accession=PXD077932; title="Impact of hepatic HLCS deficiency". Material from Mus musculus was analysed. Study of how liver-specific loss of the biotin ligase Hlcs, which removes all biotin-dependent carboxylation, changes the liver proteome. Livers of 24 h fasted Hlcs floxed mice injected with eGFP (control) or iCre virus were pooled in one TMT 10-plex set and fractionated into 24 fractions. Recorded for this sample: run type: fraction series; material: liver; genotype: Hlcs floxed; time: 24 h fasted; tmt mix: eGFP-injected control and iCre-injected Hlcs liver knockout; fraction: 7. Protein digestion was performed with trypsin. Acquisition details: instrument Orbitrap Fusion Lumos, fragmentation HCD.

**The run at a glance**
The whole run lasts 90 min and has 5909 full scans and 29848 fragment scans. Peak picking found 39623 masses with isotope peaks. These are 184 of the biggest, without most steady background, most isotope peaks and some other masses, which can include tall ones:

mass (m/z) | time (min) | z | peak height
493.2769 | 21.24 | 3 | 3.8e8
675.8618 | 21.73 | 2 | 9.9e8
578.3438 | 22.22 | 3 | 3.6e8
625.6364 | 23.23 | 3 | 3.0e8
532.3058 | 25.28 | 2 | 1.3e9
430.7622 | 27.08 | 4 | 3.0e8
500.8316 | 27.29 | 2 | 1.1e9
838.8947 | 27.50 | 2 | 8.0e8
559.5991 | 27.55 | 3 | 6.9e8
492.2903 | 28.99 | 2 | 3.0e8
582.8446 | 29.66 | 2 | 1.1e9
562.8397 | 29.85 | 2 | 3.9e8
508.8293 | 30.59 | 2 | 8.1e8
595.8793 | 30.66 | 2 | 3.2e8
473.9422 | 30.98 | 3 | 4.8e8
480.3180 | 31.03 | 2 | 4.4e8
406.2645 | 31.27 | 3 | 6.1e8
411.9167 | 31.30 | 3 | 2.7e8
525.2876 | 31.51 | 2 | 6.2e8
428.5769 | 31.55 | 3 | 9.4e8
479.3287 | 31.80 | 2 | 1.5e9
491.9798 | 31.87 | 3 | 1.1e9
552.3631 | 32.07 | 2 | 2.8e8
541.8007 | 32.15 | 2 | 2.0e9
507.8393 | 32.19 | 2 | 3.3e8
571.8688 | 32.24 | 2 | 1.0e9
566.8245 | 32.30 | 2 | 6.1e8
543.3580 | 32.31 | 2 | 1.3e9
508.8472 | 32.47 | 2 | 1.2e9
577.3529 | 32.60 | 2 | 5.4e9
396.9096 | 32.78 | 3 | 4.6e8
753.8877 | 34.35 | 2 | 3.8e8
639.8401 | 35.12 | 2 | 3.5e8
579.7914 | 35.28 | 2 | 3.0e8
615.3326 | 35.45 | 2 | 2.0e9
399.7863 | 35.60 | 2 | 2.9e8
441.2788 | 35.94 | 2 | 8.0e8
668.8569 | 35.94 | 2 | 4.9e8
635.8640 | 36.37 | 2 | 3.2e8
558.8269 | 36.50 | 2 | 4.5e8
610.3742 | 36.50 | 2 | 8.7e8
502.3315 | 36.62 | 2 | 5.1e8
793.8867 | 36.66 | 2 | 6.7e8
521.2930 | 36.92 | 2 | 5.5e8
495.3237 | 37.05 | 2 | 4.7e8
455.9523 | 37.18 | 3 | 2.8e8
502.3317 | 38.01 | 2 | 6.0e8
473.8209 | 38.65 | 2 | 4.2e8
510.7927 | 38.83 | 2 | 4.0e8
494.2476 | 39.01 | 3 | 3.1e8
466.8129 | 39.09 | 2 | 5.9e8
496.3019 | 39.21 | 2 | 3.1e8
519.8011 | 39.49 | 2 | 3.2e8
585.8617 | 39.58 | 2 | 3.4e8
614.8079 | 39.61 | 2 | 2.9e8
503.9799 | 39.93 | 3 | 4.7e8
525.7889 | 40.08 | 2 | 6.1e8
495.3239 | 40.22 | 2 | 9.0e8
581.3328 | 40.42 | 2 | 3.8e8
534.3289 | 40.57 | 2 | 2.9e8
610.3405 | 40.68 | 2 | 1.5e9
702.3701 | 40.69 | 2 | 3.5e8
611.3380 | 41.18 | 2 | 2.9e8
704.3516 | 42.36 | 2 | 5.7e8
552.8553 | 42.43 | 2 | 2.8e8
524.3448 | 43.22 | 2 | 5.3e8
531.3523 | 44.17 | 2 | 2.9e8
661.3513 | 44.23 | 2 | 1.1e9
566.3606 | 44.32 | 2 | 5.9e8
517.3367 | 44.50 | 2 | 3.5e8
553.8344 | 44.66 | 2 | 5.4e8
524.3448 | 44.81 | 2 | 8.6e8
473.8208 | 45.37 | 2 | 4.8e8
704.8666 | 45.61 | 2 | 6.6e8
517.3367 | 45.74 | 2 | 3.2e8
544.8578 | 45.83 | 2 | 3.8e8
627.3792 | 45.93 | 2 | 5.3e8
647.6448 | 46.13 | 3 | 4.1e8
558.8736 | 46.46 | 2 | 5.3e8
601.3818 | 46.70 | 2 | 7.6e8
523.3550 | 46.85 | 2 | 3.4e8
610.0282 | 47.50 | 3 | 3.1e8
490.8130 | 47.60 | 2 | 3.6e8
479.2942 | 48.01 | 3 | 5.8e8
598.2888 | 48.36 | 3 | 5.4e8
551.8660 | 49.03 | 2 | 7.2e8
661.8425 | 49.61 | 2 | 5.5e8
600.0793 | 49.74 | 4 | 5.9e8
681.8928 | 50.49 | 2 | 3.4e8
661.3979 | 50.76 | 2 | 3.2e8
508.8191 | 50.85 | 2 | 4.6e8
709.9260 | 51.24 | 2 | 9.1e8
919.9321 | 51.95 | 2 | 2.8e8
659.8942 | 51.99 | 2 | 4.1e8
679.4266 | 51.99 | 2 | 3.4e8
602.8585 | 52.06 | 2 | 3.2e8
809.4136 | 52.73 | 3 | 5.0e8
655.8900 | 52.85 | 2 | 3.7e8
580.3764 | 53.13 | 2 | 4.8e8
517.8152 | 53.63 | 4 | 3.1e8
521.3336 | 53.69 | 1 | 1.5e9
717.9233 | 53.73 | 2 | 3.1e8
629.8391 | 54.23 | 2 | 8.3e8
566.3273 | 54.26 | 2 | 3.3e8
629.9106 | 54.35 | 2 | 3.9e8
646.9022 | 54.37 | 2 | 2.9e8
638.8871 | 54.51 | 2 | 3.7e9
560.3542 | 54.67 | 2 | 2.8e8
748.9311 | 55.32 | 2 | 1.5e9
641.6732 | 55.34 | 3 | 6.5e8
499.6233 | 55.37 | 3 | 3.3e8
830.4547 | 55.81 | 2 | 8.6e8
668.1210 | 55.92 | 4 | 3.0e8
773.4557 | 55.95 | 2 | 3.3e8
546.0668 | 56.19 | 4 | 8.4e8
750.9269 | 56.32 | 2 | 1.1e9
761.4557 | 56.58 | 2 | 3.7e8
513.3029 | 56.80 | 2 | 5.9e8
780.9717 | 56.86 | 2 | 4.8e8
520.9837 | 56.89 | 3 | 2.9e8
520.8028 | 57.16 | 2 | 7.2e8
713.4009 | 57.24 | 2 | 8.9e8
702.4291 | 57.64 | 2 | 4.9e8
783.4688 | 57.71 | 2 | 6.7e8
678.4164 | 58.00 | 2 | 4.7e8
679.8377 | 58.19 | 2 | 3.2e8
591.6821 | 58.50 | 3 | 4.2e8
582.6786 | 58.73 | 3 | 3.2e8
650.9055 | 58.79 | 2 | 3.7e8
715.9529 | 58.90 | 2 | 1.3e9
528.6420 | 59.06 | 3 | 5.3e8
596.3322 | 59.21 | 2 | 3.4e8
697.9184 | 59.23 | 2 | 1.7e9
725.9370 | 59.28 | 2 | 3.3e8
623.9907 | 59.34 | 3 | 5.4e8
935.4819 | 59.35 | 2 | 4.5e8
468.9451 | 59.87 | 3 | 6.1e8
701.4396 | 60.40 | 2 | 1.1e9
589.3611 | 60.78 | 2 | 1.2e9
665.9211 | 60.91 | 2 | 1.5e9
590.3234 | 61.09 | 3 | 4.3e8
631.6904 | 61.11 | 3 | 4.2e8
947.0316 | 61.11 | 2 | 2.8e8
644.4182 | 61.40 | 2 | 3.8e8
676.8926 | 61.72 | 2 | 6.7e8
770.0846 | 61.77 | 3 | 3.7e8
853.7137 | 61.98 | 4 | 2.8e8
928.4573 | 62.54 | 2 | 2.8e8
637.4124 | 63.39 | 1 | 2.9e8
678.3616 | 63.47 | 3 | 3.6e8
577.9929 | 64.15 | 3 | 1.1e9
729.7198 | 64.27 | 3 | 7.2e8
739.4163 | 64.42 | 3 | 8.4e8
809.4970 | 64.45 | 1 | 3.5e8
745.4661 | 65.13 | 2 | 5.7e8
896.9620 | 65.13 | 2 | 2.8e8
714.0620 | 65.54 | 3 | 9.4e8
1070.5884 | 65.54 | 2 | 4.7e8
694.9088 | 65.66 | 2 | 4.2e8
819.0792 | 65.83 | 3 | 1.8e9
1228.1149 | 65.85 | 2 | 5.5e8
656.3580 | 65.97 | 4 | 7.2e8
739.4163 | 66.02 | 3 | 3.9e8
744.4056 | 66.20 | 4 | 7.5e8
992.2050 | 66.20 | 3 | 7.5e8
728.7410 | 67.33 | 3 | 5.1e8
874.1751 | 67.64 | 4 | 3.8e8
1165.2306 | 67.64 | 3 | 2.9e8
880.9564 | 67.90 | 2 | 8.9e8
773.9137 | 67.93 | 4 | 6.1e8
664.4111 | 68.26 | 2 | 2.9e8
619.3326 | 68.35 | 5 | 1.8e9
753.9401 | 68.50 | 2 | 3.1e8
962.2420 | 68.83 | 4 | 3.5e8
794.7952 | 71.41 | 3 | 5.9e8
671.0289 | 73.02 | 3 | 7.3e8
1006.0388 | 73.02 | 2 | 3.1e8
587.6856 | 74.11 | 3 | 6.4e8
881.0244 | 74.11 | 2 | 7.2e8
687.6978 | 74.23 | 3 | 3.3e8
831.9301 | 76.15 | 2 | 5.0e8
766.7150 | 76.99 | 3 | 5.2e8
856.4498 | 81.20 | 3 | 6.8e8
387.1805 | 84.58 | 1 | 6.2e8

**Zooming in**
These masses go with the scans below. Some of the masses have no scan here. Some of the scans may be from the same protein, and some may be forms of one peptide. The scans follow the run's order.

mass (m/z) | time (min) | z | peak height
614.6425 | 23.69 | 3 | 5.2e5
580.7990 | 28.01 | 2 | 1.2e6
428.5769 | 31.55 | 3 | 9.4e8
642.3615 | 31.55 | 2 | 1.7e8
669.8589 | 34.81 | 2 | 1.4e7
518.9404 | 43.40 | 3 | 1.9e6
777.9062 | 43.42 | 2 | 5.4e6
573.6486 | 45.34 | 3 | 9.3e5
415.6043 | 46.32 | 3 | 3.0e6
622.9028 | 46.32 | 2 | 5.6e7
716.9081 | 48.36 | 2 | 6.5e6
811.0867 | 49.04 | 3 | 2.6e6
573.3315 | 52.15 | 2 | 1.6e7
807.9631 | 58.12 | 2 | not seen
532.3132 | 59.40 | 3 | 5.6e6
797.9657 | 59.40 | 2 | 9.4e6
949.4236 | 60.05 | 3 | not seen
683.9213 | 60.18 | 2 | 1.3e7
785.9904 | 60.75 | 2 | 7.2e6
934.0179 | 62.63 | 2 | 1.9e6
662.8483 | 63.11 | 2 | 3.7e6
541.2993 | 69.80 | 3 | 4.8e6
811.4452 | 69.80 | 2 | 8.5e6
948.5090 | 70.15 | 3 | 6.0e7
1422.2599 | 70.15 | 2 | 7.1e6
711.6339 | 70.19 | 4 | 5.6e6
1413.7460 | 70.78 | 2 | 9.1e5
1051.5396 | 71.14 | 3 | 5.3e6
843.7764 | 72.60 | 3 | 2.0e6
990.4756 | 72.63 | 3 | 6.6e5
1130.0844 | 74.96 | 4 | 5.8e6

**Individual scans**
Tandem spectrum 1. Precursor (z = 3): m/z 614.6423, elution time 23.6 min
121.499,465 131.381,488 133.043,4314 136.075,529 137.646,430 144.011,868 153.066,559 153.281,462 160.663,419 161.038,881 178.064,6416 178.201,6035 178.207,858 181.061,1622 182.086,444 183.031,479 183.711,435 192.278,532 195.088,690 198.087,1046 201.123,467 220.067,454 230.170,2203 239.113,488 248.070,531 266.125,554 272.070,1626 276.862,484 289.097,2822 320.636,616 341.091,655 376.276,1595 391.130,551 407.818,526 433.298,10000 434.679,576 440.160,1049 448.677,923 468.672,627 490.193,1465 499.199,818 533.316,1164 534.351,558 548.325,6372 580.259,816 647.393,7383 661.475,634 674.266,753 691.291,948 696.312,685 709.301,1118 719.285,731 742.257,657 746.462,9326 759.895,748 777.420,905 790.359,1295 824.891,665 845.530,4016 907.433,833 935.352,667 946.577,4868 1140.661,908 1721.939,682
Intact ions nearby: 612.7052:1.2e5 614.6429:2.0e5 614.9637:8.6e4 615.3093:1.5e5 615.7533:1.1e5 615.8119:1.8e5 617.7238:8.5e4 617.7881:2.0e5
Peptide call: C(cam)QGGNNAGHTVVVDGK(tmt) (firm)
Source protein: Adenylosuccinate synthetase isozyme 1 (Adss1, P28650)
Ions assigned: 433.298 is y2, 746.462 is y5, 647.393 is y4, 548.325 is y3, 946.577 is y7, 133.043 is a1, 845.530 is y6, 289.097 is b2, 230.170 is cleaved tag, 272.070 is b2-NH3, 376.276 is y1, 490.193 is b10-H2O^2+, 533.316 is y8-H2O^2+, 440.160 is b9-NH3^2+, 448.677 is b9^2+, 1140.661 is y9, 777.420 is y14^2+, 499.199 is b10^2+, 195.088 is internal-GH, 696.312 is b14-H2O^2+, 742.257 is b8-NH3, 266.125 is internal-AGH, 239.113 is internal-HT, 201.123 is internal-TV

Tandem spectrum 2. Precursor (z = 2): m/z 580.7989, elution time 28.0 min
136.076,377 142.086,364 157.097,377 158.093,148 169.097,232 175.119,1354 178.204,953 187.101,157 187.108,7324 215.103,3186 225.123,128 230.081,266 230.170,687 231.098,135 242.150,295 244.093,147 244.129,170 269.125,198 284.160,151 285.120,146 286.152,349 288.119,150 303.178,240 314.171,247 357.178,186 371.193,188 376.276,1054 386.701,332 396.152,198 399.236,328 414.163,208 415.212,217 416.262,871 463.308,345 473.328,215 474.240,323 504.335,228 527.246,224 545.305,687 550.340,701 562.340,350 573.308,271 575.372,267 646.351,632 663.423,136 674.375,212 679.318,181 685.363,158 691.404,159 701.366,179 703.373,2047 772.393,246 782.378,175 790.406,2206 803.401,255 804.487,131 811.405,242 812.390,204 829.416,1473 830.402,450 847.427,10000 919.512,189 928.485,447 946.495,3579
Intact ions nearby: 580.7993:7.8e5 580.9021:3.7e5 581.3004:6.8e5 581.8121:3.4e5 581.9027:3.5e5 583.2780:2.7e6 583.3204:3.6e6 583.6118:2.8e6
Peptide call: DVVGSGTELQR (firm)
Source protein: BCAS3 microtubule associated cell migration factor (Bcas3, Q8CCN5)
Ions assigned: 847.427 is y8, 187.108 is a2, 946.495 is y9, 215.103 is b2, 790.406 is y7, 703.373 is y6, 829.416 is y8-H2O, 175.119 is y1, 416.262 is y3, 545.305 is y4, 646.351 is y5, 830.402 is y8-NH3, 928.485 is y9-H2O, 157.097 is internal-VG, 286.152 is y2-NH3, 386.701 is y7-H2O^2+, 399.236 is y3-NH3, 242.150 is internal-LQ, 314.171 is b3, 772.393 is y7-H2O, 303.178 is y2, 415.212 is y8-H2O^2+, 371.193 is b4, 244.129 is internal-VGS, 685.363 is y6-H2O, 288.119 is internal-GTE, 158.093 is y1-NH3, 231.098 is internal-TE

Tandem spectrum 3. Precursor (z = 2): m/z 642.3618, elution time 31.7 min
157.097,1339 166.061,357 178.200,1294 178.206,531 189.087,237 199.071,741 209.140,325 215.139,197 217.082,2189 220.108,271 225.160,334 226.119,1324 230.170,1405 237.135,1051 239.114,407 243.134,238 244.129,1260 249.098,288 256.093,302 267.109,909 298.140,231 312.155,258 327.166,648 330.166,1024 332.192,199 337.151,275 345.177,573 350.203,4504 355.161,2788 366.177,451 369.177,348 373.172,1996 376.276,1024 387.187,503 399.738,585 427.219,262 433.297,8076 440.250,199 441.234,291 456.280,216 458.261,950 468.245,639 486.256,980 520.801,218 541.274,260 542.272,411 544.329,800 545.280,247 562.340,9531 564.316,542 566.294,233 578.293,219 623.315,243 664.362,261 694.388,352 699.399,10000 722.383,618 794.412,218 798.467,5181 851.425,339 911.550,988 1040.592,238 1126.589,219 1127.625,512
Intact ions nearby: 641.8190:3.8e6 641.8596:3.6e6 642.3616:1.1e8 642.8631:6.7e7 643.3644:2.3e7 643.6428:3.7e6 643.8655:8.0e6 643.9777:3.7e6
Peptide call: GVSEIVHEGK(tmt) (firm)
Source protein: Fatty acid-binding protein, liver (Fabp1, P12710)
Ions assigned: 699.399 is y4, 562.340 is y3, 433.297 is y2, 798.467 is y5, 355.161 is b4-H2O, 217.082 is internal-SE, 373.172 is b4, 230.170 is cleaved tag, 157.097 is b2, 226.119 is b3-H2O, 244.129 is b3, 237.135 is internal-VH, 330.166 is internal-SEI, 376.276 is y1, 911.550 is y6, 486.256 is b5, 458.261 is a5, 267.109 is internal-HE, 544.329 is y3-H2O, 199.071 is internal-SE-H2O, 468.245 is b5-H2O, 722.383 is b7, 399.738 is y5^2+, 345.177 is a4, 564.316 is y8^2+, 1127.625 is y8, 366.177 is internal-VHE, 239.114 is internal-HE-CO, 694.388 is a7, 851.425 is b8, 209.140 is internal-VH-CO, 249.098 is internal-HE-H2O, 312.155 is internal-SEI-H2O, 1040.592 is y7, 243.134 is internal-EI, 189.087 is internal-SE-CO, 520.801 is y7^2+, 456.280 is y6^2+, 215.139 is internal-EI-CO

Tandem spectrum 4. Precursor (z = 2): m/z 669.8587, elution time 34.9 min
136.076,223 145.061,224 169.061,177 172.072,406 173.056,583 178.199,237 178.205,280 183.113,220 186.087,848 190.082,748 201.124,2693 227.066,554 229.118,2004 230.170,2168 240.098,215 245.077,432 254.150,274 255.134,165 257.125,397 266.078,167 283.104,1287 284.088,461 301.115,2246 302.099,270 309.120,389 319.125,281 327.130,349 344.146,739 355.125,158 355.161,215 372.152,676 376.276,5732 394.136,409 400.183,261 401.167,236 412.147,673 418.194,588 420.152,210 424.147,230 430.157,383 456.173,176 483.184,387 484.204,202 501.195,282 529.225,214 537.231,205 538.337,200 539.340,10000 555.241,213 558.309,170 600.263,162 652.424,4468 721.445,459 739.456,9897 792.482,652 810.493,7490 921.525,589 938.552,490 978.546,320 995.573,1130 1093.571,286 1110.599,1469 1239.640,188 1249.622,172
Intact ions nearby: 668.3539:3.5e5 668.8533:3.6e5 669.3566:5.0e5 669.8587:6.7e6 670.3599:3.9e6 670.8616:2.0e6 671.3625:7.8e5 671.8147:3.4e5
Peptide call: VEDGQASLYK(tmt) (firm)
Source protein: Flavin-containing monooxygenase 1 (Fmo1, P50285)
Ions assigned: 539.340 is y2, 739.456 is y4, 810.493 is y5, 376.276 is y1, 652.424 is y3, 201.124 is a2, 301.115 is internal-DGQ, 230.170 is cleaved tag, 229.118 is b2, 1110.599 is y8, 995.573 is y7, 186.087 is internal-GQ, 344.146 is b3, 372.152 is internal-DGQA, 792.482 is y5-H2O, 921.525 is y6-NH3, 173.056 is internal-DG, 227.066 is internal-ED-H2O, 938.552 is y6, 284.088 is internal-EDG-H2O, 721.445 is y4-H2O, 245.077 is internal-ED, 257.125 is internal-GQA, 430.157 is internal-EDGQ, 978.546 is y7-NH3, 1093.571 is y8-NH3, 302.099 is internal-EDG, 401.167 is b4, 145.061 is internal-DG-CO, 136.076 is Y immonium, 529.225 is b5, 1239.640 is y9, 600.263 is b6

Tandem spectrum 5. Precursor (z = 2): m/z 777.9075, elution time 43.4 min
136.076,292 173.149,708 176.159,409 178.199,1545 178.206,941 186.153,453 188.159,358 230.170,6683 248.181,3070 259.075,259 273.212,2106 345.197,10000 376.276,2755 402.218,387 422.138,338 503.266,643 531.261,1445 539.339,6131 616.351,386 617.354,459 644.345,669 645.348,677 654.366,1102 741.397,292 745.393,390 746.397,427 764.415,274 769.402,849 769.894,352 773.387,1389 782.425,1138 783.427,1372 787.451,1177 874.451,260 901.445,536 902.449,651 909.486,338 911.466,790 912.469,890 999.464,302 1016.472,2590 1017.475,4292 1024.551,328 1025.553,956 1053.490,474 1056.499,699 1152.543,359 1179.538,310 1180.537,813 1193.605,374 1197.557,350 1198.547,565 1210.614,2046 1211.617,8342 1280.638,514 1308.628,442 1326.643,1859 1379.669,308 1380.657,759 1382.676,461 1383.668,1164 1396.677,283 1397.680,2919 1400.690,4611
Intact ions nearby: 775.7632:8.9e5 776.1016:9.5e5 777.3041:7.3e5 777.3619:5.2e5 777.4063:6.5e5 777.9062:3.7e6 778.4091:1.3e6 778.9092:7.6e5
Peptide call: (tmt)-N(deam)GELEQDYK(tmt) (firm)
Source protein: Ig gamma-3 chain C region (P03987)
Ions assigned: 345.197 is b1, 230.170 is cleaved tag, 539.339 is y2, 376.276 is y1, 1016.472 is b7, 1210.614 is y8, 531.261 is b3, 773.387 is b5, 782.425 is y4, 654.366 is y3, 912.469 is y5 M+1, 911.466 is y5, 644.345 is b4, 503.266 is a3, 901.445 is b6, 745.393 is a5, 402.218 is b2, 616.351 is a4, 1024.551 is y6, 1179.538 is b8, 136.076 is Y immonium, 764.415 is y4-H2O

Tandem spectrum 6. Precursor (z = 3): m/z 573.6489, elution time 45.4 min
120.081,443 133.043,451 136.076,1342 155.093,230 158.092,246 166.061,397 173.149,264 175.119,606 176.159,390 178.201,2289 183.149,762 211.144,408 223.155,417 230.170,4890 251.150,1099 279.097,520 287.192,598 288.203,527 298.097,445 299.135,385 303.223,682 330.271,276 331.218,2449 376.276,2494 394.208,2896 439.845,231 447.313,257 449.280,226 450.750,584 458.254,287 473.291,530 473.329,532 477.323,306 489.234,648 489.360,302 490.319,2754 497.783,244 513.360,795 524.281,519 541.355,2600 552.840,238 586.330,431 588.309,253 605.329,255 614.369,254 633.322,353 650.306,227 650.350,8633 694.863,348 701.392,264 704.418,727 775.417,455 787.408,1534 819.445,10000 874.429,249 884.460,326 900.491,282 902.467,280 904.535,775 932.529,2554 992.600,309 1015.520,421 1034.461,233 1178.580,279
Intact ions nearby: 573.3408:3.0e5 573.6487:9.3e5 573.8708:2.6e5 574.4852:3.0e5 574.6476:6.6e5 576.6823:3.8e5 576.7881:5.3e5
Peptide call: (tmt)-TPIYDLHC(cam)NK(tmt) (firm)
Source protein: BCAS3 microtubule associated cell migration factor (Bcas3, Q8CCN5)
Ions assigned: 819.445 is b5, 650.350 is y3, 230.170 is cleaved tag, 394.208 is y4^2+, 490.319 is y2, 541.355 is b3, 932.529 is b6, 376.276 is y1, 331.218 is b1, 787.408 is y4, 136.076 is Y immonium, 251.150 is internal-LH, 513.360 is a3, 904.535 is a6, 183.149 is internal-PI-CO, 704.418 is b4, 303.223 is a1, 489.234 is internal-PIYD, 450.750 is y5^2+, 473.291 is y2-NH3, 279.097 is internal-YD, 133.043 is C(cam) immonium, 298.097 is internal-HC(cam), 1015.520 is y6, 223.155 is internal-LH-CO, 211.144 is internal-PI, 633.322 is y3-NH3, 694.863 is y9^2+, 900.491 is y5, 1178.580 is y7

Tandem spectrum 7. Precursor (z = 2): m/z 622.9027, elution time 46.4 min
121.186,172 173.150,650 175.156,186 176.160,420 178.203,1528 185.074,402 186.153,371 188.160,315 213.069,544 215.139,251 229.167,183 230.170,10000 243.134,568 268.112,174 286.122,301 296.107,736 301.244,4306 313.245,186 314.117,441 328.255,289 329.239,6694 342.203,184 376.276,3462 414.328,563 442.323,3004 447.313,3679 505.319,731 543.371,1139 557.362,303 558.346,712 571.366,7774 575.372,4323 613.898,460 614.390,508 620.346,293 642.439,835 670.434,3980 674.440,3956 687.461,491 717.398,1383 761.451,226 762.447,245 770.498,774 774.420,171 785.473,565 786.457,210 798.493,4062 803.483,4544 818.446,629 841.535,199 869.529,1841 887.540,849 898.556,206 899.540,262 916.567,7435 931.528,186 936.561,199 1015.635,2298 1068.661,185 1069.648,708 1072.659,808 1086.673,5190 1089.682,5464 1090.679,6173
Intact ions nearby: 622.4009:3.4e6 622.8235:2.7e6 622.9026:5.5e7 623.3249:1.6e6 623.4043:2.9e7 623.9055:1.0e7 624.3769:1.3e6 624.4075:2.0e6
Peptide call: (tmt)-VIEVQAK(tmt) (firm)
Source protein: Ester hydrolase C11orf54 homolog (Q91V76)
Ions assigned: 230.170 is cleaved tag, 571.366 is b3, 916.567 is y6, 329.239 is b1, 803.483 is y5, 575.372 is y3, 301.244 is a1, 798.493 is b5, 670.434 is b4, 674.440 is y4, 447.313 is y2, 376.276 is y1, 442.323 is b2, 869.529 is b6, 543.371 is a3, 642.439 is a4, 770.498 is a5, 558.346 is y3-NH3, 243.134 is internal-IE, 785.473 is y5-H2O, 414.328 is a2, 614.390 is precursor-NH3^2+, 613.898 is precursor-H2O^2+, 557.362 is y3-H2O, 899.540 is y6-NH3, 215.139 is internal-IE-CO, 786.457 is y5-NH3, 898.556 is y6-H2O, 841.535 is a6, 342.203 is internal-IEV

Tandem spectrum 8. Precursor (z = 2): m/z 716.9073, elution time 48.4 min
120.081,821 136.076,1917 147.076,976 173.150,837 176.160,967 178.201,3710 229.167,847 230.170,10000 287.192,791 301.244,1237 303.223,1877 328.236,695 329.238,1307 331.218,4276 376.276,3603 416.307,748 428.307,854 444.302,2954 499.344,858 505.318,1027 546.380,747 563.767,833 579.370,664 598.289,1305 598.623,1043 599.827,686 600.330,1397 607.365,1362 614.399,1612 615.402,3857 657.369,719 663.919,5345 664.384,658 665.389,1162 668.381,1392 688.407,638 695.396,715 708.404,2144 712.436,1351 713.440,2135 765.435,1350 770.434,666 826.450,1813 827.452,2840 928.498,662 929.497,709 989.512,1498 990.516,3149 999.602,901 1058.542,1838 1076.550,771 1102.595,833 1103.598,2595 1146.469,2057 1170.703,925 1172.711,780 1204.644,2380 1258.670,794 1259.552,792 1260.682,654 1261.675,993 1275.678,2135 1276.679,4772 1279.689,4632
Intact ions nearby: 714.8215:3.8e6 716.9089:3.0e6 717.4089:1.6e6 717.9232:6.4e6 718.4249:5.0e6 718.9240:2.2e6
Peptide call: (tmt)-TLYGTYEK(tmt) (firm)
Source protein: Immunity-related GTPase family M protein 1 (Irgm1, Q60766)
Ions assigned: 230.170 is cleaved tag, 331.218 is b1, 376.276 is y1, 444.302 is b2, 136.076 is Y immonium, 303.223 is a1, 826.450 is y5, 989.512 is y6, 668.381 is y3, 607.365 is b3, 765.435 is b5, 505.318 is y2, 1102.595 is y7, 416.307 is a2, 929.497 is b6 M+1, 579.370 is a3, 928.498 is b6, 664.384 is b4

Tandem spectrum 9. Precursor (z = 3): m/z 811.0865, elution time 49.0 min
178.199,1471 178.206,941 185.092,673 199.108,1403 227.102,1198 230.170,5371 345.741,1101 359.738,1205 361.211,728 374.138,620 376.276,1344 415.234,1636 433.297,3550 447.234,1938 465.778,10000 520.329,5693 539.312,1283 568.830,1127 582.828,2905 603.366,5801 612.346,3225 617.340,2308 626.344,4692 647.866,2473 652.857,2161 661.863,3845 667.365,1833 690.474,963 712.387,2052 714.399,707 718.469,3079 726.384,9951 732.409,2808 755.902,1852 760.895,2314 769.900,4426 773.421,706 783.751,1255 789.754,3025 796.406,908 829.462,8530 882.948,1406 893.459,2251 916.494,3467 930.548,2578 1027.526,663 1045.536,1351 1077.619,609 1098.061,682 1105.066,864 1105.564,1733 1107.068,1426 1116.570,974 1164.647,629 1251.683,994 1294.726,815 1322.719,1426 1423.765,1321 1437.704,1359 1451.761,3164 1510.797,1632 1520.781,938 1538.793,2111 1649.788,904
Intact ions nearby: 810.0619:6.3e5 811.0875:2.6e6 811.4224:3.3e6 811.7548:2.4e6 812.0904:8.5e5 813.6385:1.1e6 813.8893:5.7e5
Peptide call: (tmt)-MK(tmt)PDFSSAESPEM(ox)SGK(tmt) (firm)
Source protein: Dehydrogenase/reductase SDR family member 1 (Dhrs1, Q99L04)
Ions assigned: 465.778 is b4^2+, 726.384 is b9^2+, 829.462 is y6-CH4SO, 603.366 is y4-CH4SO, 520.329 is y3, 230.170 is cleaved tag, 626.344 is b7^2+, 769.900 is b10^2+, 661.863 is b8^2+, 433.297 is y2, 916.494 is y7-CH4SO, 1451.761 is b9, 718.469 is b2, 789.754 is precursor-CH4SO^3+, 582.828 is b6^2+, 732.409 is y5-CH4SO, 930.548 is b4, 760.895 is b10-H2O^2+, 617.340 is b7-H2O^2+, 893.459 is y6, 652.857 is b8-H2O^2+, 1538.793 is b10, 447.234 is y6^2+, 667.365 is y4, 415.234 is y6-CH4SO^2+, 1510.797 is a10, 1322.719 is b8, 882.948 is b12^2+, 199.108 is internal-PE-CO, 1437.704 is y12-CH4SO, 1045.536 is y8-CH4SO, 376.276 is y1, 1423.765 is a9, 539.312 is b5^2+, 359.738 is b2^2+, 227.102 is internal-PE, 1251.683 is b7, 1116.570 is y9-CH4SO, 690.474 is a2, 1520.781 is b10-H2O, 796.406 is y5, 1649.788 is y14-CH4SO, 1294.726 is a8, 361.211 is b1, 185.092 is internal-SP, 1164.647 is b6, 374.138 is internal-PEM(ox), 1077.619 is b5

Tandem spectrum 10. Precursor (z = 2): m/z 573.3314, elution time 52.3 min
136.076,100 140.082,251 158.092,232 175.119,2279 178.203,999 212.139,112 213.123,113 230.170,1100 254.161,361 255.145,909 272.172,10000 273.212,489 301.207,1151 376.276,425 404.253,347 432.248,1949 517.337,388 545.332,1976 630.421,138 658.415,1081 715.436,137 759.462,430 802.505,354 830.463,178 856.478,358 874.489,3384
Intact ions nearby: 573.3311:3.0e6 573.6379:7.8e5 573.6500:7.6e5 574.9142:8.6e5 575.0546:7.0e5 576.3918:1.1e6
Peptide call: (tmt)-AMLLTDPR (firm)
Source protein: Flavin-containing monooxygenase 1 (Fmo1, P50285)
Ions assigned: 272.172 is y2, 874.489 is b6, 175.119 is y1, 545.332 is b3, 432.248 is b2, 301.207 is b1, 230.170 is cleaved tag, 658.415 is b4, 255.145 is y2-NH3, 273.212 is a1, 759.462 is b5, 517.337 is a3, 254.161 is y2-H2O, 856.478 is b6-H2O, 404.253 is a2, 158.092 is y1-NH3, 630.421 is a4

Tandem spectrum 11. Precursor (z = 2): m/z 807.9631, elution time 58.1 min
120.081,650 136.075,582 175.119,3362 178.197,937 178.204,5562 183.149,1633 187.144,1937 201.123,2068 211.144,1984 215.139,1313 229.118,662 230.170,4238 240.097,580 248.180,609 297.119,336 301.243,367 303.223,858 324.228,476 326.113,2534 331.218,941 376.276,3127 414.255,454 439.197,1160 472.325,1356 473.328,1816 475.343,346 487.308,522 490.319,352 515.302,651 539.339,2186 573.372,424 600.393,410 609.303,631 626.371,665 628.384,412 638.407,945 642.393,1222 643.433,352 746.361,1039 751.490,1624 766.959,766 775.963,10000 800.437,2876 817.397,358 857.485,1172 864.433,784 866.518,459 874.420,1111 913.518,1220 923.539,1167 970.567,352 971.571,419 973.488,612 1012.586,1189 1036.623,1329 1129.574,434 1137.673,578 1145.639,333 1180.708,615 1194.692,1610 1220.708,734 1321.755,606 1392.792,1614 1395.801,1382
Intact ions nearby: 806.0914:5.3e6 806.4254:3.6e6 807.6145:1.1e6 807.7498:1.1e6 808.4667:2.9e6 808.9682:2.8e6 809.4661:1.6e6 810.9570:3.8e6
Peptide call: (tmt)-TM(ox)TLGDIVYK(tmt) (firm)
Source protein: Fatty acid-binding protein, liver (Fabp1, P12710)
Ions assigned: 775.963 is precursor-CH4SO^2+, 230.170 is cleaved tag, 376.276 is y1, 800.437 is b6-CH4SO, 539.339 is y2, 751.490 is y4, 1036.623 is y7, 913.518 is b7-CH4SO, 1012.586 is b8-CH4SO, 923.539 is y6, 638.407 is y3, 331.218 is b1, 303.223 is a1, 864.433 is b6, 1220.708 is y9-CH4SO, 515.302 is b3-CH4SO, 136.075 is Y immonium, 1137.673 is y8, 866.518 is y5, 414.255 is b2-CH4SO, 628.384 is b4-CH4SO

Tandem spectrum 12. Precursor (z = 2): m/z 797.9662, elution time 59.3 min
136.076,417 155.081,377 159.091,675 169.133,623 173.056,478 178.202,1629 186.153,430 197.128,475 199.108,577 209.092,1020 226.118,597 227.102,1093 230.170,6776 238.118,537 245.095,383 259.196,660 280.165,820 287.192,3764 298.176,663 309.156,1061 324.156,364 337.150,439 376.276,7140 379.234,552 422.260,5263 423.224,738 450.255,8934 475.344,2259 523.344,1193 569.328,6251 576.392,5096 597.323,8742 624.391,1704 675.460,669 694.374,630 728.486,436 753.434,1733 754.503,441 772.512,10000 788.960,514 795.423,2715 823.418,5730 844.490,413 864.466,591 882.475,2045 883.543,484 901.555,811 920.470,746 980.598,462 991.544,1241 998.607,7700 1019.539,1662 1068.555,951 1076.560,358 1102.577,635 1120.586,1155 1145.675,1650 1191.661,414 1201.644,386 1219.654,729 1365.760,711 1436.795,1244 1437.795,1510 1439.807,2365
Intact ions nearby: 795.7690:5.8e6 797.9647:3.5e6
Peptide call: (tmt)-GYFPEPVTVK(tmt) (firm)
Source protein: Ig gamma-3 chain C region (P03987)
Ions assigned: 772.512 is y5, 450.255 is b2, 597.323 is b3, 998.607 is y7, 376.276 is y1, 230.170 is cleaved tag, 569.328 is a3, 823.418 is b5, 422.260 is a2, 576.392 is y3, 287.192 is b1, 795.423 is a5, 475.344 is y2, 1019.539 is b7, 1145.675 is y8, 991.544 is a7, 1120.586 is b8, 227.102 is internal-PE, 209.092 is internal-PE-H2O, 280.165 is internal-PVT-H2O, 901.555 is y6, 920.470 is b6, 423.224 is internal-PEPV, 1219.654 is b9, 675.460 is y4, 298.176 is internal-PVT, 259.196 is a1, 1102.577 is b8-H2O, 694.374 is b4, 169.133 is internal-PV-CO, 199.108 is internal-PE-CO, 788.960 is precursor-H2O^2+, 883.543 is y6-H2O, 197.128 is internal-PV, 980.598 is y7-H2O, 754.503 is y5-H2O, 136.076 is Y immonium, 1191.661 is a9, 1201.644 is b9-H2O, 324.156 is internal-PEP

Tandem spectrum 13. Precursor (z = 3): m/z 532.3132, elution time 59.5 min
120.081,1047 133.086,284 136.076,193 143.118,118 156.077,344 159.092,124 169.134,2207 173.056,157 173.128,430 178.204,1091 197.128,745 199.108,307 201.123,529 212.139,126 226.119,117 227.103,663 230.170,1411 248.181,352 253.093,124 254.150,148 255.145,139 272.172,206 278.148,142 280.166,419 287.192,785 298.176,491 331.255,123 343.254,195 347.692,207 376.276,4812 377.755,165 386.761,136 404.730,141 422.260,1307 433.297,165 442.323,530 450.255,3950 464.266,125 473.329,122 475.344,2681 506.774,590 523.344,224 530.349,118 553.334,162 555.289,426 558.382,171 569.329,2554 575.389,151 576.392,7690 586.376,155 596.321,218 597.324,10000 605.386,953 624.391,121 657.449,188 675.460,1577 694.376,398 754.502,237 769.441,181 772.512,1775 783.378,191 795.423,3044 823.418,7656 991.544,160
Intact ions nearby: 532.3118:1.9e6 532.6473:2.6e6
The same neutral mass as scan 12, in a different charge state and at about the same time. Shared peaks include that scan's b3, b4, b5, y1, y2, y3, y4 and y5.
Peptide call: (tmt)-GYFPEPVTVK(tmt) (firm)
Source protein: Ig gamma-3 chain C region (P03987)
Ions assigned: 597.324 is b3, 576.392 is y3, 823.418 is b5, 376.276 is y1, 450.255 is b2, 795.423 is a5, 475.344 is y2, 569.329 is a3, 169.134 is internal-PV-CO, 772.512 is y5, 675.460 is y4, 230.170 is cleaved tag, 422.260 is a2, 120.081 is F immonium, 287.192 is b1, 197.128 is internal-PV, 227.103 is internal-PE, 201.123 is internal-VT, 298.176 is internal-PVT, 173.128 is internal-VT-CO, 280.166 is internal-PVT-H2O, 694.376 is b4, 199.108 is internal-PE-CO, 754.502 is y5-H2O, 136.076 is Y immonium, 657.449 is y4-H2O, 558.382 is y3-H2O, 377.755 is y5-H2O^2+, 386.761 is y5^2+

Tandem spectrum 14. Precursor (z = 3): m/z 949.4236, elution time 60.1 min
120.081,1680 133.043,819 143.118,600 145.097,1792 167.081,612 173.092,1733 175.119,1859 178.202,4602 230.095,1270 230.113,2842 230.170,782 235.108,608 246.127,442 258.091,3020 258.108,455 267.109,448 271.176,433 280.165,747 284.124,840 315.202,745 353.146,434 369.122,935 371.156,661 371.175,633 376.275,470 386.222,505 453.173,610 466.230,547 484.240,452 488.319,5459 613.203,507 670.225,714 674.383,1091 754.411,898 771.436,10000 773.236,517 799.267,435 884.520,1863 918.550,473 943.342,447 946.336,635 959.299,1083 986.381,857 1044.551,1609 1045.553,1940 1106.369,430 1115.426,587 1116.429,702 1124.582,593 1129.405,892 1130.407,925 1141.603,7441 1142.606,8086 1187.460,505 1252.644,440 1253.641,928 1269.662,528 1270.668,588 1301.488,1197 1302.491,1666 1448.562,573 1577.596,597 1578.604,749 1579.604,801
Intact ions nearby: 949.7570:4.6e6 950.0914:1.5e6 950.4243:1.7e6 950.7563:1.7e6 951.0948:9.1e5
Peptide call: TAGLC(cam)EGC(cam)HEADFEQPC(cam)LPADSLLR (firm)
Source protein: Ubiquitin carboxyl-terminal hydrolase 10 (Usp10, P52479)
Ions assigned: 771.436 is y7, 1142.606 is y10 M+1, 1141.603 is y10, 488.319 is y4, 258.091 is internal-PC(cam), 230.113 is b3, 1045.553 is y9 M+1, 884.520 is y8, 175.119 is y1, 145.097 is a2, 173.092 is b2, 120.081 is F immonium, 1302.491 is b12 M+1, 1044.551 is y9, 230.095 is internal-PC(cam)-CO, 1301.488 is b12, 674.383 is y6, 754.411 is y7-NH3, 986.381 is b9, 284.124 is internal-PAD, 133.043 is C(cam) immonium, 1579.604 is b14 M+2, 1578.604 is b14 M+1, 1116.429 is b10 M+1, 371.156 is internal-PADS, 371.175 is internal-PC(cam)L, 453.173 is internal-HEAD, 1577.596 is b14, 1124.582 is y10-NH3, 1270.668 is y11 M+1, 1115.426 is b10, 1448.562 is b13, 1269.662 is y11, 386.222 is y7^2+, 258.108 is internal-EQ, 484.240 is internal-PADSL, 267.109 is internal-HE, 1252.644 is y11-NH3, 271.176 is y2-NH3

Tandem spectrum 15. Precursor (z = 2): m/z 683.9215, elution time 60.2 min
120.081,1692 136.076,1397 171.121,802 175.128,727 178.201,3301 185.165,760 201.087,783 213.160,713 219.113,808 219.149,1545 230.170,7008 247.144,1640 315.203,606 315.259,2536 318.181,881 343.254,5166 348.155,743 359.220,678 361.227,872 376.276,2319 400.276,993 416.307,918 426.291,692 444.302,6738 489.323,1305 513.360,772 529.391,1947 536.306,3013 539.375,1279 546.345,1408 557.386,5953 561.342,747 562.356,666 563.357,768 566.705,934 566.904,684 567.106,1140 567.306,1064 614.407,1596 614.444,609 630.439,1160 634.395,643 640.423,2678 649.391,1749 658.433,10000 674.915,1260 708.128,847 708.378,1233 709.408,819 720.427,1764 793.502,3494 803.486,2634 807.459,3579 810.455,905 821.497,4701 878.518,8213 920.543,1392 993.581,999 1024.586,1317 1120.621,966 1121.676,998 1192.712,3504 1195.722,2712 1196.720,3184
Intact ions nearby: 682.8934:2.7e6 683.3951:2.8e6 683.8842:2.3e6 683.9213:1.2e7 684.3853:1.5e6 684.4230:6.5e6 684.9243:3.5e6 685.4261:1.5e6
Peptide call: (tmt)-LTITYGP(ox)K(tmt) (good)
Source protein: Fatty acid-binding protein, liver (Fabp1, P12710)
Ions assigned: 658.433 is b4, 878.518 is b6, 230.170 is cleaved tag, 444.302 is b2, 557.386 is b3, 343.254 is b1, 821.497 is b5, 793.502 is a5, 640.423 is b4-H2O, 803.486 is b5-H2O, 315.259 is a1, 376.276 is y1, 529.391 is a3, 546.345 is y3, 136.076 is Y immonium, 1024.586 is y7, 489.323 is y2, 539.375 is b3-H2O, 674.915 is precursor-H2O^2+, 630.439 is a4, 416.307 is a2, 810.455 is y5, 709.408 is y4, 426.291 is b2-H2O

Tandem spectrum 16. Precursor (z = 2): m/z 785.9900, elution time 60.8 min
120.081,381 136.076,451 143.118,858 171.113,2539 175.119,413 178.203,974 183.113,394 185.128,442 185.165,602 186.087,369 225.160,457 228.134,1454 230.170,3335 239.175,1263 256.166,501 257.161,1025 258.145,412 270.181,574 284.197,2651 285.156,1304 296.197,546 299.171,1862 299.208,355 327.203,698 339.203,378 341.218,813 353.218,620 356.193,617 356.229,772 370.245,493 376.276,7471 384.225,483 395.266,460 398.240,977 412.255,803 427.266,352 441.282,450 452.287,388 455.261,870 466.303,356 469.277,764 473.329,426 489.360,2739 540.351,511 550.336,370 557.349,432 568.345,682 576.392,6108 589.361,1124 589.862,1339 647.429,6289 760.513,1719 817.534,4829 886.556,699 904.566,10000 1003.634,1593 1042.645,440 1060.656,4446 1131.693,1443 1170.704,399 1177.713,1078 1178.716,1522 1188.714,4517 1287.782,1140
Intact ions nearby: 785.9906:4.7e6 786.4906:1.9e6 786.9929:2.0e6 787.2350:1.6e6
Peptide call: VAIVGAGVSGLASIK(tmt) (firm)
Source protein: Flavin-containing monooxygenase 1 (Fmo1, P50285)
Ions assigned: 904.566 is y7, 376.276 is y1, 647.429 is y4, 576.392 is y3, 817.534 is y6, 1188.714 is y11, 1060.656 is y9, 230.170 is cleaved tag, 489.360 is y2, 284.197 is b3, 171.113 is b2, 760.513 is y5, 1003.634 is y8, 228.134 is internal-VGA, 1131.693 is y10, 285.156 is internal-VGAG, 1287.782 is y12, 143.118 is a2, 341.218 is internal-AIVG, 886.556 is y7-H2O, 568.345 is b7, 270.181 is internal-IVG, 540.351 is a7, 185.128 is internal-AI, 1042.645 is y9-H2O, 557.349 is y10-H2O^2+, 258.145 is internal-SGL, 1170.704 is y11-H2O, 550.336 is b7-H2O, 186.087 is internal-GAG

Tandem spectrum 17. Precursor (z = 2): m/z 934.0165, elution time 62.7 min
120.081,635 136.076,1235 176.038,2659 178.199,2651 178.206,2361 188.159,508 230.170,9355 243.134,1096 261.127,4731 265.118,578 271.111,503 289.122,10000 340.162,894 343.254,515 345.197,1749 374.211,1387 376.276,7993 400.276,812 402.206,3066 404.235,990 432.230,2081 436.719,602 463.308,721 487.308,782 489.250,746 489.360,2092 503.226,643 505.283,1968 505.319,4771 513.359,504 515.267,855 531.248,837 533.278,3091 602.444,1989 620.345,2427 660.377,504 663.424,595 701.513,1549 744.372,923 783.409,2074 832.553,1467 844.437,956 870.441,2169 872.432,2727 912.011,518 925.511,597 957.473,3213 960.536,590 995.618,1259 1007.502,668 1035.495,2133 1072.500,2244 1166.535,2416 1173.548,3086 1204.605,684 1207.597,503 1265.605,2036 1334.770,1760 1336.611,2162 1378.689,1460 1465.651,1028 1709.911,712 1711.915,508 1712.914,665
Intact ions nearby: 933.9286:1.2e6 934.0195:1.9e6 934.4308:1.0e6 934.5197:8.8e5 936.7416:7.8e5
Peptide call: (tmt)-DSTPNQYMVLIK(tmt) (good)
Source protein: BRCA1-associated protein (Brap, Q99MP8)
Ions assigned: 230.170 is cleaved tag, 376.276 is y1, 533.278 is b3, 872.432 is b6, 1166.535 is b8, 1035.495 is b7, 489.360 is y2, 432.230 is b2, 1265.605 is b9, 602.444 is y3, 505.283 is a3, 1334.770 is y9, 345.197 is b1, 701.513 is y4, 832.553 is y5, 1378.689 is b10, 995.618 is y6, 136.076 is Y immonium, 404.235 is a2, 844.437 is a6, 744.372 is b5, 340.162 is internal-PNQ, 515.267 is b3-H2O, 1007.502 is a7, 503.226 is internal-PNQY, 925.511 is precursor-NH3^2+

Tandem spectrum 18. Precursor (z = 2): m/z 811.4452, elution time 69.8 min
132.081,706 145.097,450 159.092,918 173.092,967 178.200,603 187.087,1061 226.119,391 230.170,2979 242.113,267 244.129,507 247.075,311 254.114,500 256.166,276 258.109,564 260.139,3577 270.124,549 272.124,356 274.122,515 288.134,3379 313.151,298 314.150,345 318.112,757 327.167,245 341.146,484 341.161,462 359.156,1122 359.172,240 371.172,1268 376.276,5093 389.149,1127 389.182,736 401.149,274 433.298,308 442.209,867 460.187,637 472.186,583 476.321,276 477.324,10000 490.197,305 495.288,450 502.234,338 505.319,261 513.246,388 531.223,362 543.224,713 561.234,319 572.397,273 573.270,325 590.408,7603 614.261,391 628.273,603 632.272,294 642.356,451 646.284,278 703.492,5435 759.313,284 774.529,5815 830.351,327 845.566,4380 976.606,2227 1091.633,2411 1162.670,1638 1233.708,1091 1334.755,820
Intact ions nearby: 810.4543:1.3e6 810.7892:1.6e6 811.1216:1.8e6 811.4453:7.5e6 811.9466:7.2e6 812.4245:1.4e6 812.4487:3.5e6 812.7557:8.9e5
Peptide call: TWTAADMAALITK(tmt) (firm)
Source protein: H-2 class I histocompatibility antigen, K-Q alpha chain (H2-K1, P14428) (or a close relative)
Ions assigned: 477.324 is y2, 590.408 is y3, 774.529 is y5, 703.492 is y4, 376.276 is y1, 845.566 is y6, 260.139 is a2, 288.134 is b2, 230.170 is cleaved tag, 1091.633 is y8, 976.606 is y7, 1162.670 is y9, 371.172 is b3-H2O, 389.149 is internal-AADM, 359.156 is internal-TAAD, 1233.708 is y10, 173.092 is internal-TA, 159.092 is W immonium, 442.209 is b4-H2O, 1334.755 is y11, 318.112 is internal-ADM, 389.182 is b3, 628.273 is b6-H2O, 258.109 is internal-AAD, 270.124 is b2-H2O, 274.122 is internal-MAA, 244.129 is internal-TAA, 341.161 is internal-WTA-H2O, 145.097 is internal-TA-CO, 226.119 is internal-TAA-H2O, 513.246 is b5-H2O, 830.351 is b8-H2O, 247.075 is internal-DM, 759.313 is b7-H2O, 646.284 is b6, 256.166 is internal-AAL, 572.397 is y3-H2O, 359.172 is internal-WTA

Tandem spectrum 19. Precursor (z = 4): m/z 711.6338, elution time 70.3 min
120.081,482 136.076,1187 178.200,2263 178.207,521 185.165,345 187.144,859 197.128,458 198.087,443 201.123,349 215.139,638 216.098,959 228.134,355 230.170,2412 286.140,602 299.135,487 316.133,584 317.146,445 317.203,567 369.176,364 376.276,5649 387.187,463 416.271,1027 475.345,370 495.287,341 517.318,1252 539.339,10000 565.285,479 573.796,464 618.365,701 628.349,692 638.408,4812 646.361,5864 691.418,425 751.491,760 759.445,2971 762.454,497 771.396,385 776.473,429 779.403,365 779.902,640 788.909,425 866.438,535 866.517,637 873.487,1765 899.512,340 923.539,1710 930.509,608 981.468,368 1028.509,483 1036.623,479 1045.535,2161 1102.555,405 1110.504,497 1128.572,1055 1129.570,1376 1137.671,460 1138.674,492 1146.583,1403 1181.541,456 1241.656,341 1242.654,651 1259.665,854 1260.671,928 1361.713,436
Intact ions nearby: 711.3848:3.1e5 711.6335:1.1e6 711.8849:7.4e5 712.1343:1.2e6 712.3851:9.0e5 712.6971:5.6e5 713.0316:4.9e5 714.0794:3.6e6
Compared with scan 11, the neutral mass is about 1228.59 Da heavier. The peaks in common include that scan's y1, y2, y3, y4, y5, y6, y7 and y8.
Peptide call: (tmt)-SVTELNGDTITNTMTLGDIVYK(tmt) (firm)
Source protein: Fatty acid-binding protein, liver (Fabp1, P12710)
Ions assigned: 539.339 is y2, 646.361 is b4, 376.276 is y1, 638.408 is y3, 759.445 is b5, 230.170 is cleaved tag, 1045.535 is b8, 873.487 is b6, 923.539 is y6, 1146.583 is b9, 1129.570 is b9-H2O M+1, 517.318 is b3, 136.076 is Y immonium, 1128.572 is b9-H2O, 416.271 is b2, 216.098 is internal-TN, 1260.671 is b10 M+1, 187.144 is internal-TI-CO, 1259.665 is b10, 751.491 is y4, 618.365 is a4, 628.349 is b4-H2O, 215.139 is internal-TI, 866.517 is y5, 930.509 is b7, 286.140 is internal-LGD, 317.203 is b1, 1138.674 is y8 M+1, 299.135 is internal-TNT-H2O, 1028.509 is b8-NH3, 1036.623 is y7, 387.187 is internal-GDTI, 1137.671 is y8, 197.128 is internal-TI-H2O, 317.146 is internal-TNT, 198.087 is internal-TN-H2O, 228.134 is internal-LN, 201.123 is internal-VT, 1241.656 is b10-H2O

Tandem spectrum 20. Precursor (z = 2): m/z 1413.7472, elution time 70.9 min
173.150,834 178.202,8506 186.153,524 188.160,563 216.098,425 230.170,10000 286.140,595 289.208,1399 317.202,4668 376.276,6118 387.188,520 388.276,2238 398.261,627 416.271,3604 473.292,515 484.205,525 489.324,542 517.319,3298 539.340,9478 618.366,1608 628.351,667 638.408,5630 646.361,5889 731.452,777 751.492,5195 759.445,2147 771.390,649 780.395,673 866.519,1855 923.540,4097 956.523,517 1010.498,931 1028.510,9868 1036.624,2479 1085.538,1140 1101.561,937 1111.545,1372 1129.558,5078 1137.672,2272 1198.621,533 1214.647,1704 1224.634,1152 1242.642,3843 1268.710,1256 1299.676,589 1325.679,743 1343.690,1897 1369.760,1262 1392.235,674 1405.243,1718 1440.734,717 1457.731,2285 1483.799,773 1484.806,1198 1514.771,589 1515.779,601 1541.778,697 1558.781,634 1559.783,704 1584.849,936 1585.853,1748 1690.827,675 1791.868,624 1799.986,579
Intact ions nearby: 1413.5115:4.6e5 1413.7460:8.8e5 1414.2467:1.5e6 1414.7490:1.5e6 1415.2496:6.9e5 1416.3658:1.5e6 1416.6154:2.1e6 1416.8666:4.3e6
Compared with scan 19, the neutral mass is about 17.03 Da lighter. The peaks in common include that scan's y1, y2, y3, y4, y5, y6, y7 and y8. Shifted by that mass: that scan's b8 to 1028.510, b9 to 1129.558, b10 to 1242.642.
Peptide call: (tmt)-SVTELN(-nh3)GDTITNTMTLGDIVYK(tmt) (fair)
Source protein: Fatty acid-binding protein, liver (Fabp1, P12710), if the peptide is right
Ions assigned: 230.170 is cleaved tag, 1028.510 is b8, 539.340 is y2, 376.276 is y1, 646.361 is b4, 638.408 is y3, 751.492 is y4, 1129.558 is b9, 317.202 is b1, 923.540 is y6, 1242.642 is b10, 416.271 is b2, 517.319 is b3, 1036.624 is y7, 1457.731 is b12, 1137.672 is y8, 388.276 is a2, 759.445 is b5, 1343.690 is b11, 866.519 is y5, 1585.853 is y12 M+1, 1405.243 is precursor-NH3^2+, 1214.647 is a10, 618.366 is a4, 289.208 is a1, 1111.545 is b9-H2O, 1369.760 is y10, 1268.710 is y9, 1484.806 is y11 M+1, 1224.634 is b10-H2O, 1101.561 is a9, 1584.849 is y12, 1010.498 is b8-H2O, 731.452 is a5, 1483.799 is y11, 1325.679 is b11-H2O, 1559.783 is b13 M+1, 628.351 is b4-H2O, 1558.781 is b13, 398.261 is b2-H2O, 286.140 is internal-LGD, 489.324 is a3, 387.188 is internal-GDTI, 216.098 is internal-TN

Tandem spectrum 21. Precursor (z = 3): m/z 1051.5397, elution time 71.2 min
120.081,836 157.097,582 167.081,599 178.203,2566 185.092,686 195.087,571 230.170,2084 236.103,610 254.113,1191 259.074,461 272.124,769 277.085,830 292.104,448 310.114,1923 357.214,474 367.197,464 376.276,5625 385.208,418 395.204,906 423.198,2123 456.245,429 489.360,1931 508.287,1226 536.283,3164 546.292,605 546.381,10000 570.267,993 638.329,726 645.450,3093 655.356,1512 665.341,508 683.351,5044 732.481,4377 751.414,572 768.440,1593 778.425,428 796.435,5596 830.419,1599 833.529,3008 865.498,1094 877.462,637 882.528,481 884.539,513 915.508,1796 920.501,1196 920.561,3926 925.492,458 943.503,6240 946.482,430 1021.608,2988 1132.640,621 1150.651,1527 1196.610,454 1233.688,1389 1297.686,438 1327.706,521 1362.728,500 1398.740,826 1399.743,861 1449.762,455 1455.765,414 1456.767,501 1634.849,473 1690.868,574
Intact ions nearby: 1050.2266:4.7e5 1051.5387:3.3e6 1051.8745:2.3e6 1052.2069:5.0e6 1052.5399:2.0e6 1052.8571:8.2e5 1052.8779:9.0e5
Peptide call: HGDLLFLFPSSLAGPSSEM(ox)ETSTSVGLK(tmt) (firm)
Source protein: Nuclear protein localization protein 4 homolog (Nploc4, P60670)
Ions assigned: 546.381 is y3, 943.503 is b8, 376.276 is y1, 796.435 is b7, 683.351 is b6, 732.481 is y5, 920.561 is y7, 536.283 is b5, 645.450 is y4, 833.529 is y6, 1021.608 is y8, 423.198 is b4, 230.170 is cleaved tag, 489.360 is y2, 310.114 is b3, 915.508 is a8, 768.440 is a7, 1150.651 is y9, 655.356 is b12-H2O^2+, 1233.688 is y10-CH4SO, 508.287 is a5, 254.113 is internal-PSS-H2O, 395.204 is a4, 1399.743 is b13 M+1, 120.081 is F immonium, 277.085 is internal-EM(ox), 1398.740 is b13, 272.124 is internal-PSS, 185.092 is internal-PS, 1132.640 is y9-H2O, 167.081 is internal-PS-H2O, 157.097 is internal-VG, 1690.868 is y15-CH4SO, 195.087 is b2, 1327.706 is b12, 665.341 is b6-H2O, 1456.767 is b14 M+1, 1362.728 is y11-CH4SO, 357.214 is internal-SVGL, 259.074 is internal-EM(ox)-H2O, 925.492 is b8-H2O, 1449.762 is y12-CH4SO, 1196.610 is b11-H2O, 292.104 is b3-H2O, 1297.686 is y10, 456.245 is internal-PSSLA, 778.425 is b7-H2O, 385.208 is internal-PSSL, 1455.765 is b14

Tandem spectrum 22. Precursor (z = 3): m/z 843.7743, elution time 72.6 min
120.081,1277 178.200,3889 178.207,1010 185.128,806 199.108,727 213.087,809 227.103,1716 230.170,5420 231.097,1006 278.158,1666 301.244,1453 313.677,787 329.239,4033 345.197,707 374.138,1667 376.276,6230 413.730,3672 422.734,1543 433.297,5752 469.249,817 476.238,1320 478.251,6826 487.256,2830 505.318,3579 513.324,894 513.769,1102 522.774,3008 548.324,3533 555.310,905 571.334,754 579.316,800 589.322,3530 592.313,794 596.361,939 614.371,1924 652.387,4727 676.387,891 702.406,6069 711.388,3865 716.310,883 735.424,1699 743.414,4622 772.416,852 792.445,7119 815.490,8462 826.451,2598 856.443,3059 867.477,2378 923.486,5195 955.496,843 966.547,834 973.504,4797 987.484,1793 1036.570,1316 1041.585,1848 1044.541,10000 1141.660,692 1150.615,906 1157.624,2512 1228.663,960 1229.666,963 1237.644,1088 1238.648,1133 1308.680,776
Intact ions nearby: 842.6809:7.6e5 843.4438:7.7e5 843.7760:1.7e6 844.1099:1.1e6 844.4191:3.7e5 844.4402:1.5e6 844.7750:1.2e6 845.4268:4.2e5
Peptide call: (tmt)-VPSTETEALASNLMGM(ox)FEK(tmt) (good)
Source protein: Rab GDP dissociation inhibitor alpha (Gdi1, P50396)
Ions assigned: 1044.541 is b8, 792.445 is y5-CH4SO, 376.276 is y1, 230.170 is cleaved tag, 923.486 is y6-CH4SO, 973.504 is b7, 652.387 is y3, 743.414 is b5, 329.239 is b1, 505.318 is y2, 856.443 is y5, 826.451 is b6-H2O, 1157.624 is b9, 614.371 is b4, 987.484 is y6, 735.424 is y4-CH4SO, 301.244 is a1, 1036.570 is y7-CH4SO, 120.081 is F immonium, 1238.648 is y9-CH4SO M+1, 1237.644 is y9-CH4SO, 1229.666 is b10 M+1, 1228.663 is b10, 596.361 is b4-H2O, 1150.615 is y8-CH4SO, 513.324 is b3, 955.496 is b7-H2O, 1308.680 is y10-CH4SO

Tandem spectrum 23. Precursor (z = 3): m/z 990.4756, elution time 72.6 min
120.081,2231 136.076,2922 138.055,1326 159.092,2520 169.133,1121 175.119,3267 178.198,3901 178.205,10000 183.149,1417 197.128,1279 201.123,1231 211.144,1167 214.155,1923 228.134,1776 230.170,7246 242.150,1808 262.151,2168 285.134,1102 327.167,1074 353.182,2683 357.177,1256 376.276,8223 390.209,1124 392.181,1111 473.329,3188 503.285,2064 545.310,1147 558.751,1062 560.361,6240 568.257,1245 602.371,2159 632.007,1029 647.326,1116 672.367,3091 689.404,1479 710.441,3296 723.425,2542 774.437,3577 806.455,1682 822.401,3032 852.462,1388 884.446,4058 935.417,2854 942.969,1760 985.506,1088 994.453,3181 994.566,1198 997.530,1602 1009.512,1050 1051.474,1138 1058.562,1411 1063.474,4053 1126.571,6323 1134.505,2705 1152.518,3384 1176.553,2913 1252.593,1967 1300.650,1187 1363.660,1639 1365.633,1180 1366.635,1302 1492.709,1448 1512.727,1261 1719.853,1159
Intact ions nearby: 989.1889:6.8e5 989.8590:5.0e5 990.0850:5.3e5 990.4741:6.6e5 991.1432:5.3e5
Peptide call: (tmt)-IC(cam)FGDGDGTVNLESVLQC(cam)QAWQSR (firm)
Source protein: Lysosomal phospholipase A and acyltransferase (Pla2g15, Q8VEB4)
Ions assigned: 230.170 is cleaved tag, 1063.474 is y8, 1152.518 is b9, 175.119 is y1, 994.453 is b7, 822.401 is b5, 1176.553 is y9, 935.417 is y7, 1134.505 is b9-H2O, 159.092 is W immonium, 120.081 is F immonium, 262.151 is y2, 503.285 is b2, 1366.635 is b11 M+1, 357.177 is internal-NLE, 1365.633 is b11, 1051.474 is b8, 390.209 is y3, 647.326 is y5

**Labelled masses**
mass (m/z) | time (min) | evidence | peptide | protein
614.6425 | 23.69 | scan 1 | C(cam)QGGNNAGHTVVVDGK(tmt) | Adss1
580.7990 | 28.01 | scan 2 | DVVGSGTELQR | Bcas3
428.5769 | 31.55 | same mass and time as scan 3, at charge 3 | GVSEIVHEGK(tmt) | Fabp1
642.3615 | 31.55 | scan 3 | GVSEIVHEGK(tmt) | Fabp1
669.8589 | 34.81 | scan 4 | VEDGQASLYK(tmt) | Fmo1
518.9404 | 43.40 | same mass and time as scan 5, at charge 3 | (tmt)-N(deam)GELEQDYK(tmt) | Ig gamma-3 chain C region (P03987)
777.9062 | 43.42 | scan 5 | (tmt)-N(deam)GELEQDYK(tmt) | Ig gamma-3 chain C region (P03987)
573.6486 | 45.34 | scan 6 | (tmt)-TPIYDLHC(cam)NK(tmt) | Bcas3
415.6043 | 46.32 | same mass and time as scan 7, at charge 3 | (tmt)-VIEVQAK(tmt) | Ester hydrolase C11orf54 homolog (Q91V76)
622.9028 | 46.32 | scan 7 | (tmt)-VIEVQAK(tmt) | Ester hydrolase C11orf54 homolog (Q91V76)
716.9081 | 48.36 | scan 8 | (tmt)-TLYGTYEK(tmt) | Irgm1
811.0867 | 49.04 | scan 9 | (tmt)-MK(tmt)PDFSSAESPEM(ox)SGK(tmt) | Dhrs1
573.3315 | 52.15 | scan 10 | (tmt)-AMLLTDPR | Fmo1
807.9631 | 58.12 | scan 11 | (tmt)-TM(ox)TLGDIVYK(tmt) | Fabp1
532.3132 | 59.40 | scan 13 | (tmt)-GYFPEPVTVK(tmt) | Ig gamma-3 chain C region (P03987)
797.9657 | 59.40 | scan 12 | (tmt)-GYFPEPVTVK(tmt) | Ig gamma-3 chain C region (P03987)
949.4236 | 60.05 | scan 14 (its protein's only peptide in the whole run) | TAGLC(cam)EGC(cam)HEADFEQPC(cam)LPADSLLR | Usp10 (rests on one peptide)
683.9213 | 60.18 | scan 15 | (tmt)-LTITYGP(ox)K(tmt) | Fabp1
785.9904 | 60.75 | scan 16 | VAIVGAGVSGLASIK(tmt) | Fmo1
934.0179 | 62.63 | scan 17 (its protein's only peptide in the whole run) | (tmt)-DSTPNQYMVLIK(tmt) | Brap (rests on one peptide)
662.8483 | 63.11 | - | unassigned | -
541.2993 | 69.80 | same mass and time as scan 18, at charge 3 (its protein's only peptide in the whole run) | TWTAADMAALITK(tmt) | H2-K1 (or a close relative) (rests on one peptide)
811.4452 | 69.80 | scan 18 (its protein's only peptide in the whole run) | TWTAADMAALITK(tmt) | H2-K1 (or a close relative) (rests on one peptide)
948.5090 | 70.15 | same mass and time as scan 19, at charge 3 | (tmt)-SVTELNGDTITNTMTLGDIVYK(tmt) | Fabp1
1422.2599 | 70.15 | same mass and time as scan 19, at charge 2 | (tmt)-SVTELNGDTITNTMTLGDIVYK(tmt) | Fabp1
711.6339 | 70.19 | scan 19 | (tmt)-SVTELNGDTITNTMTLGDIVYK(tmt) | Fabp1
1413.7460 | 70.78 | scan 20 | (tmt)-SVTELN(-nh3)GDTITNTMTLGDIVYK(tmt) (uncertain) | Fabp1, if the peptide is right
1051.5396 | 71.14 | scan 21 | HGDLLFLFPSSLAGPSSEM(ox)ETSTSVGLK(tmt) | Nploc4
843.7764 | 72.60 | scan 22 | (tmt)-VPSTETEALASNLMGM(ox)FEK(tmt) | Gdi1
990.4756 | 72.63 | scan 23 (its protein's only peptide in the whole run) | (tmt)-IC(cam)FGDGDGTVNLESVLQC(cam)QAWQSR | Pla2g15 (rests on one peptide)
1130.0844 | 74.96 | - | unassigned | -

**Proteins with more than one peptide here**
- Scans 2 and 6: 2 peptides of BCAS3 microtubule associated cell migration factor (Bcas3, Q8CCN5). These scans cover residues 185-194 and 873-883 of its 928 residues.
- Scans 3, 11, 15 and 19: 4 peptides of Fatty acid-binding protein, liver (Fabp1, P12710). These scans cover residues 37-46, 50-57 and 100-121 of its 127 residues. Scan 20 may belong here too.
- Scans 4, 10 and 16: 3 peptides of Flavin-containing monooxygenase 1 (Fmo1, P50285). These scans cover residues 5-19, 345-354 and 451-458 of its 532 residues.
- Scans 5, 12 and 13: 2 peptides of Ig gamma-3 chain C region (P03987). These scans cover residues 30-39 and 266-274 of its 398 residues.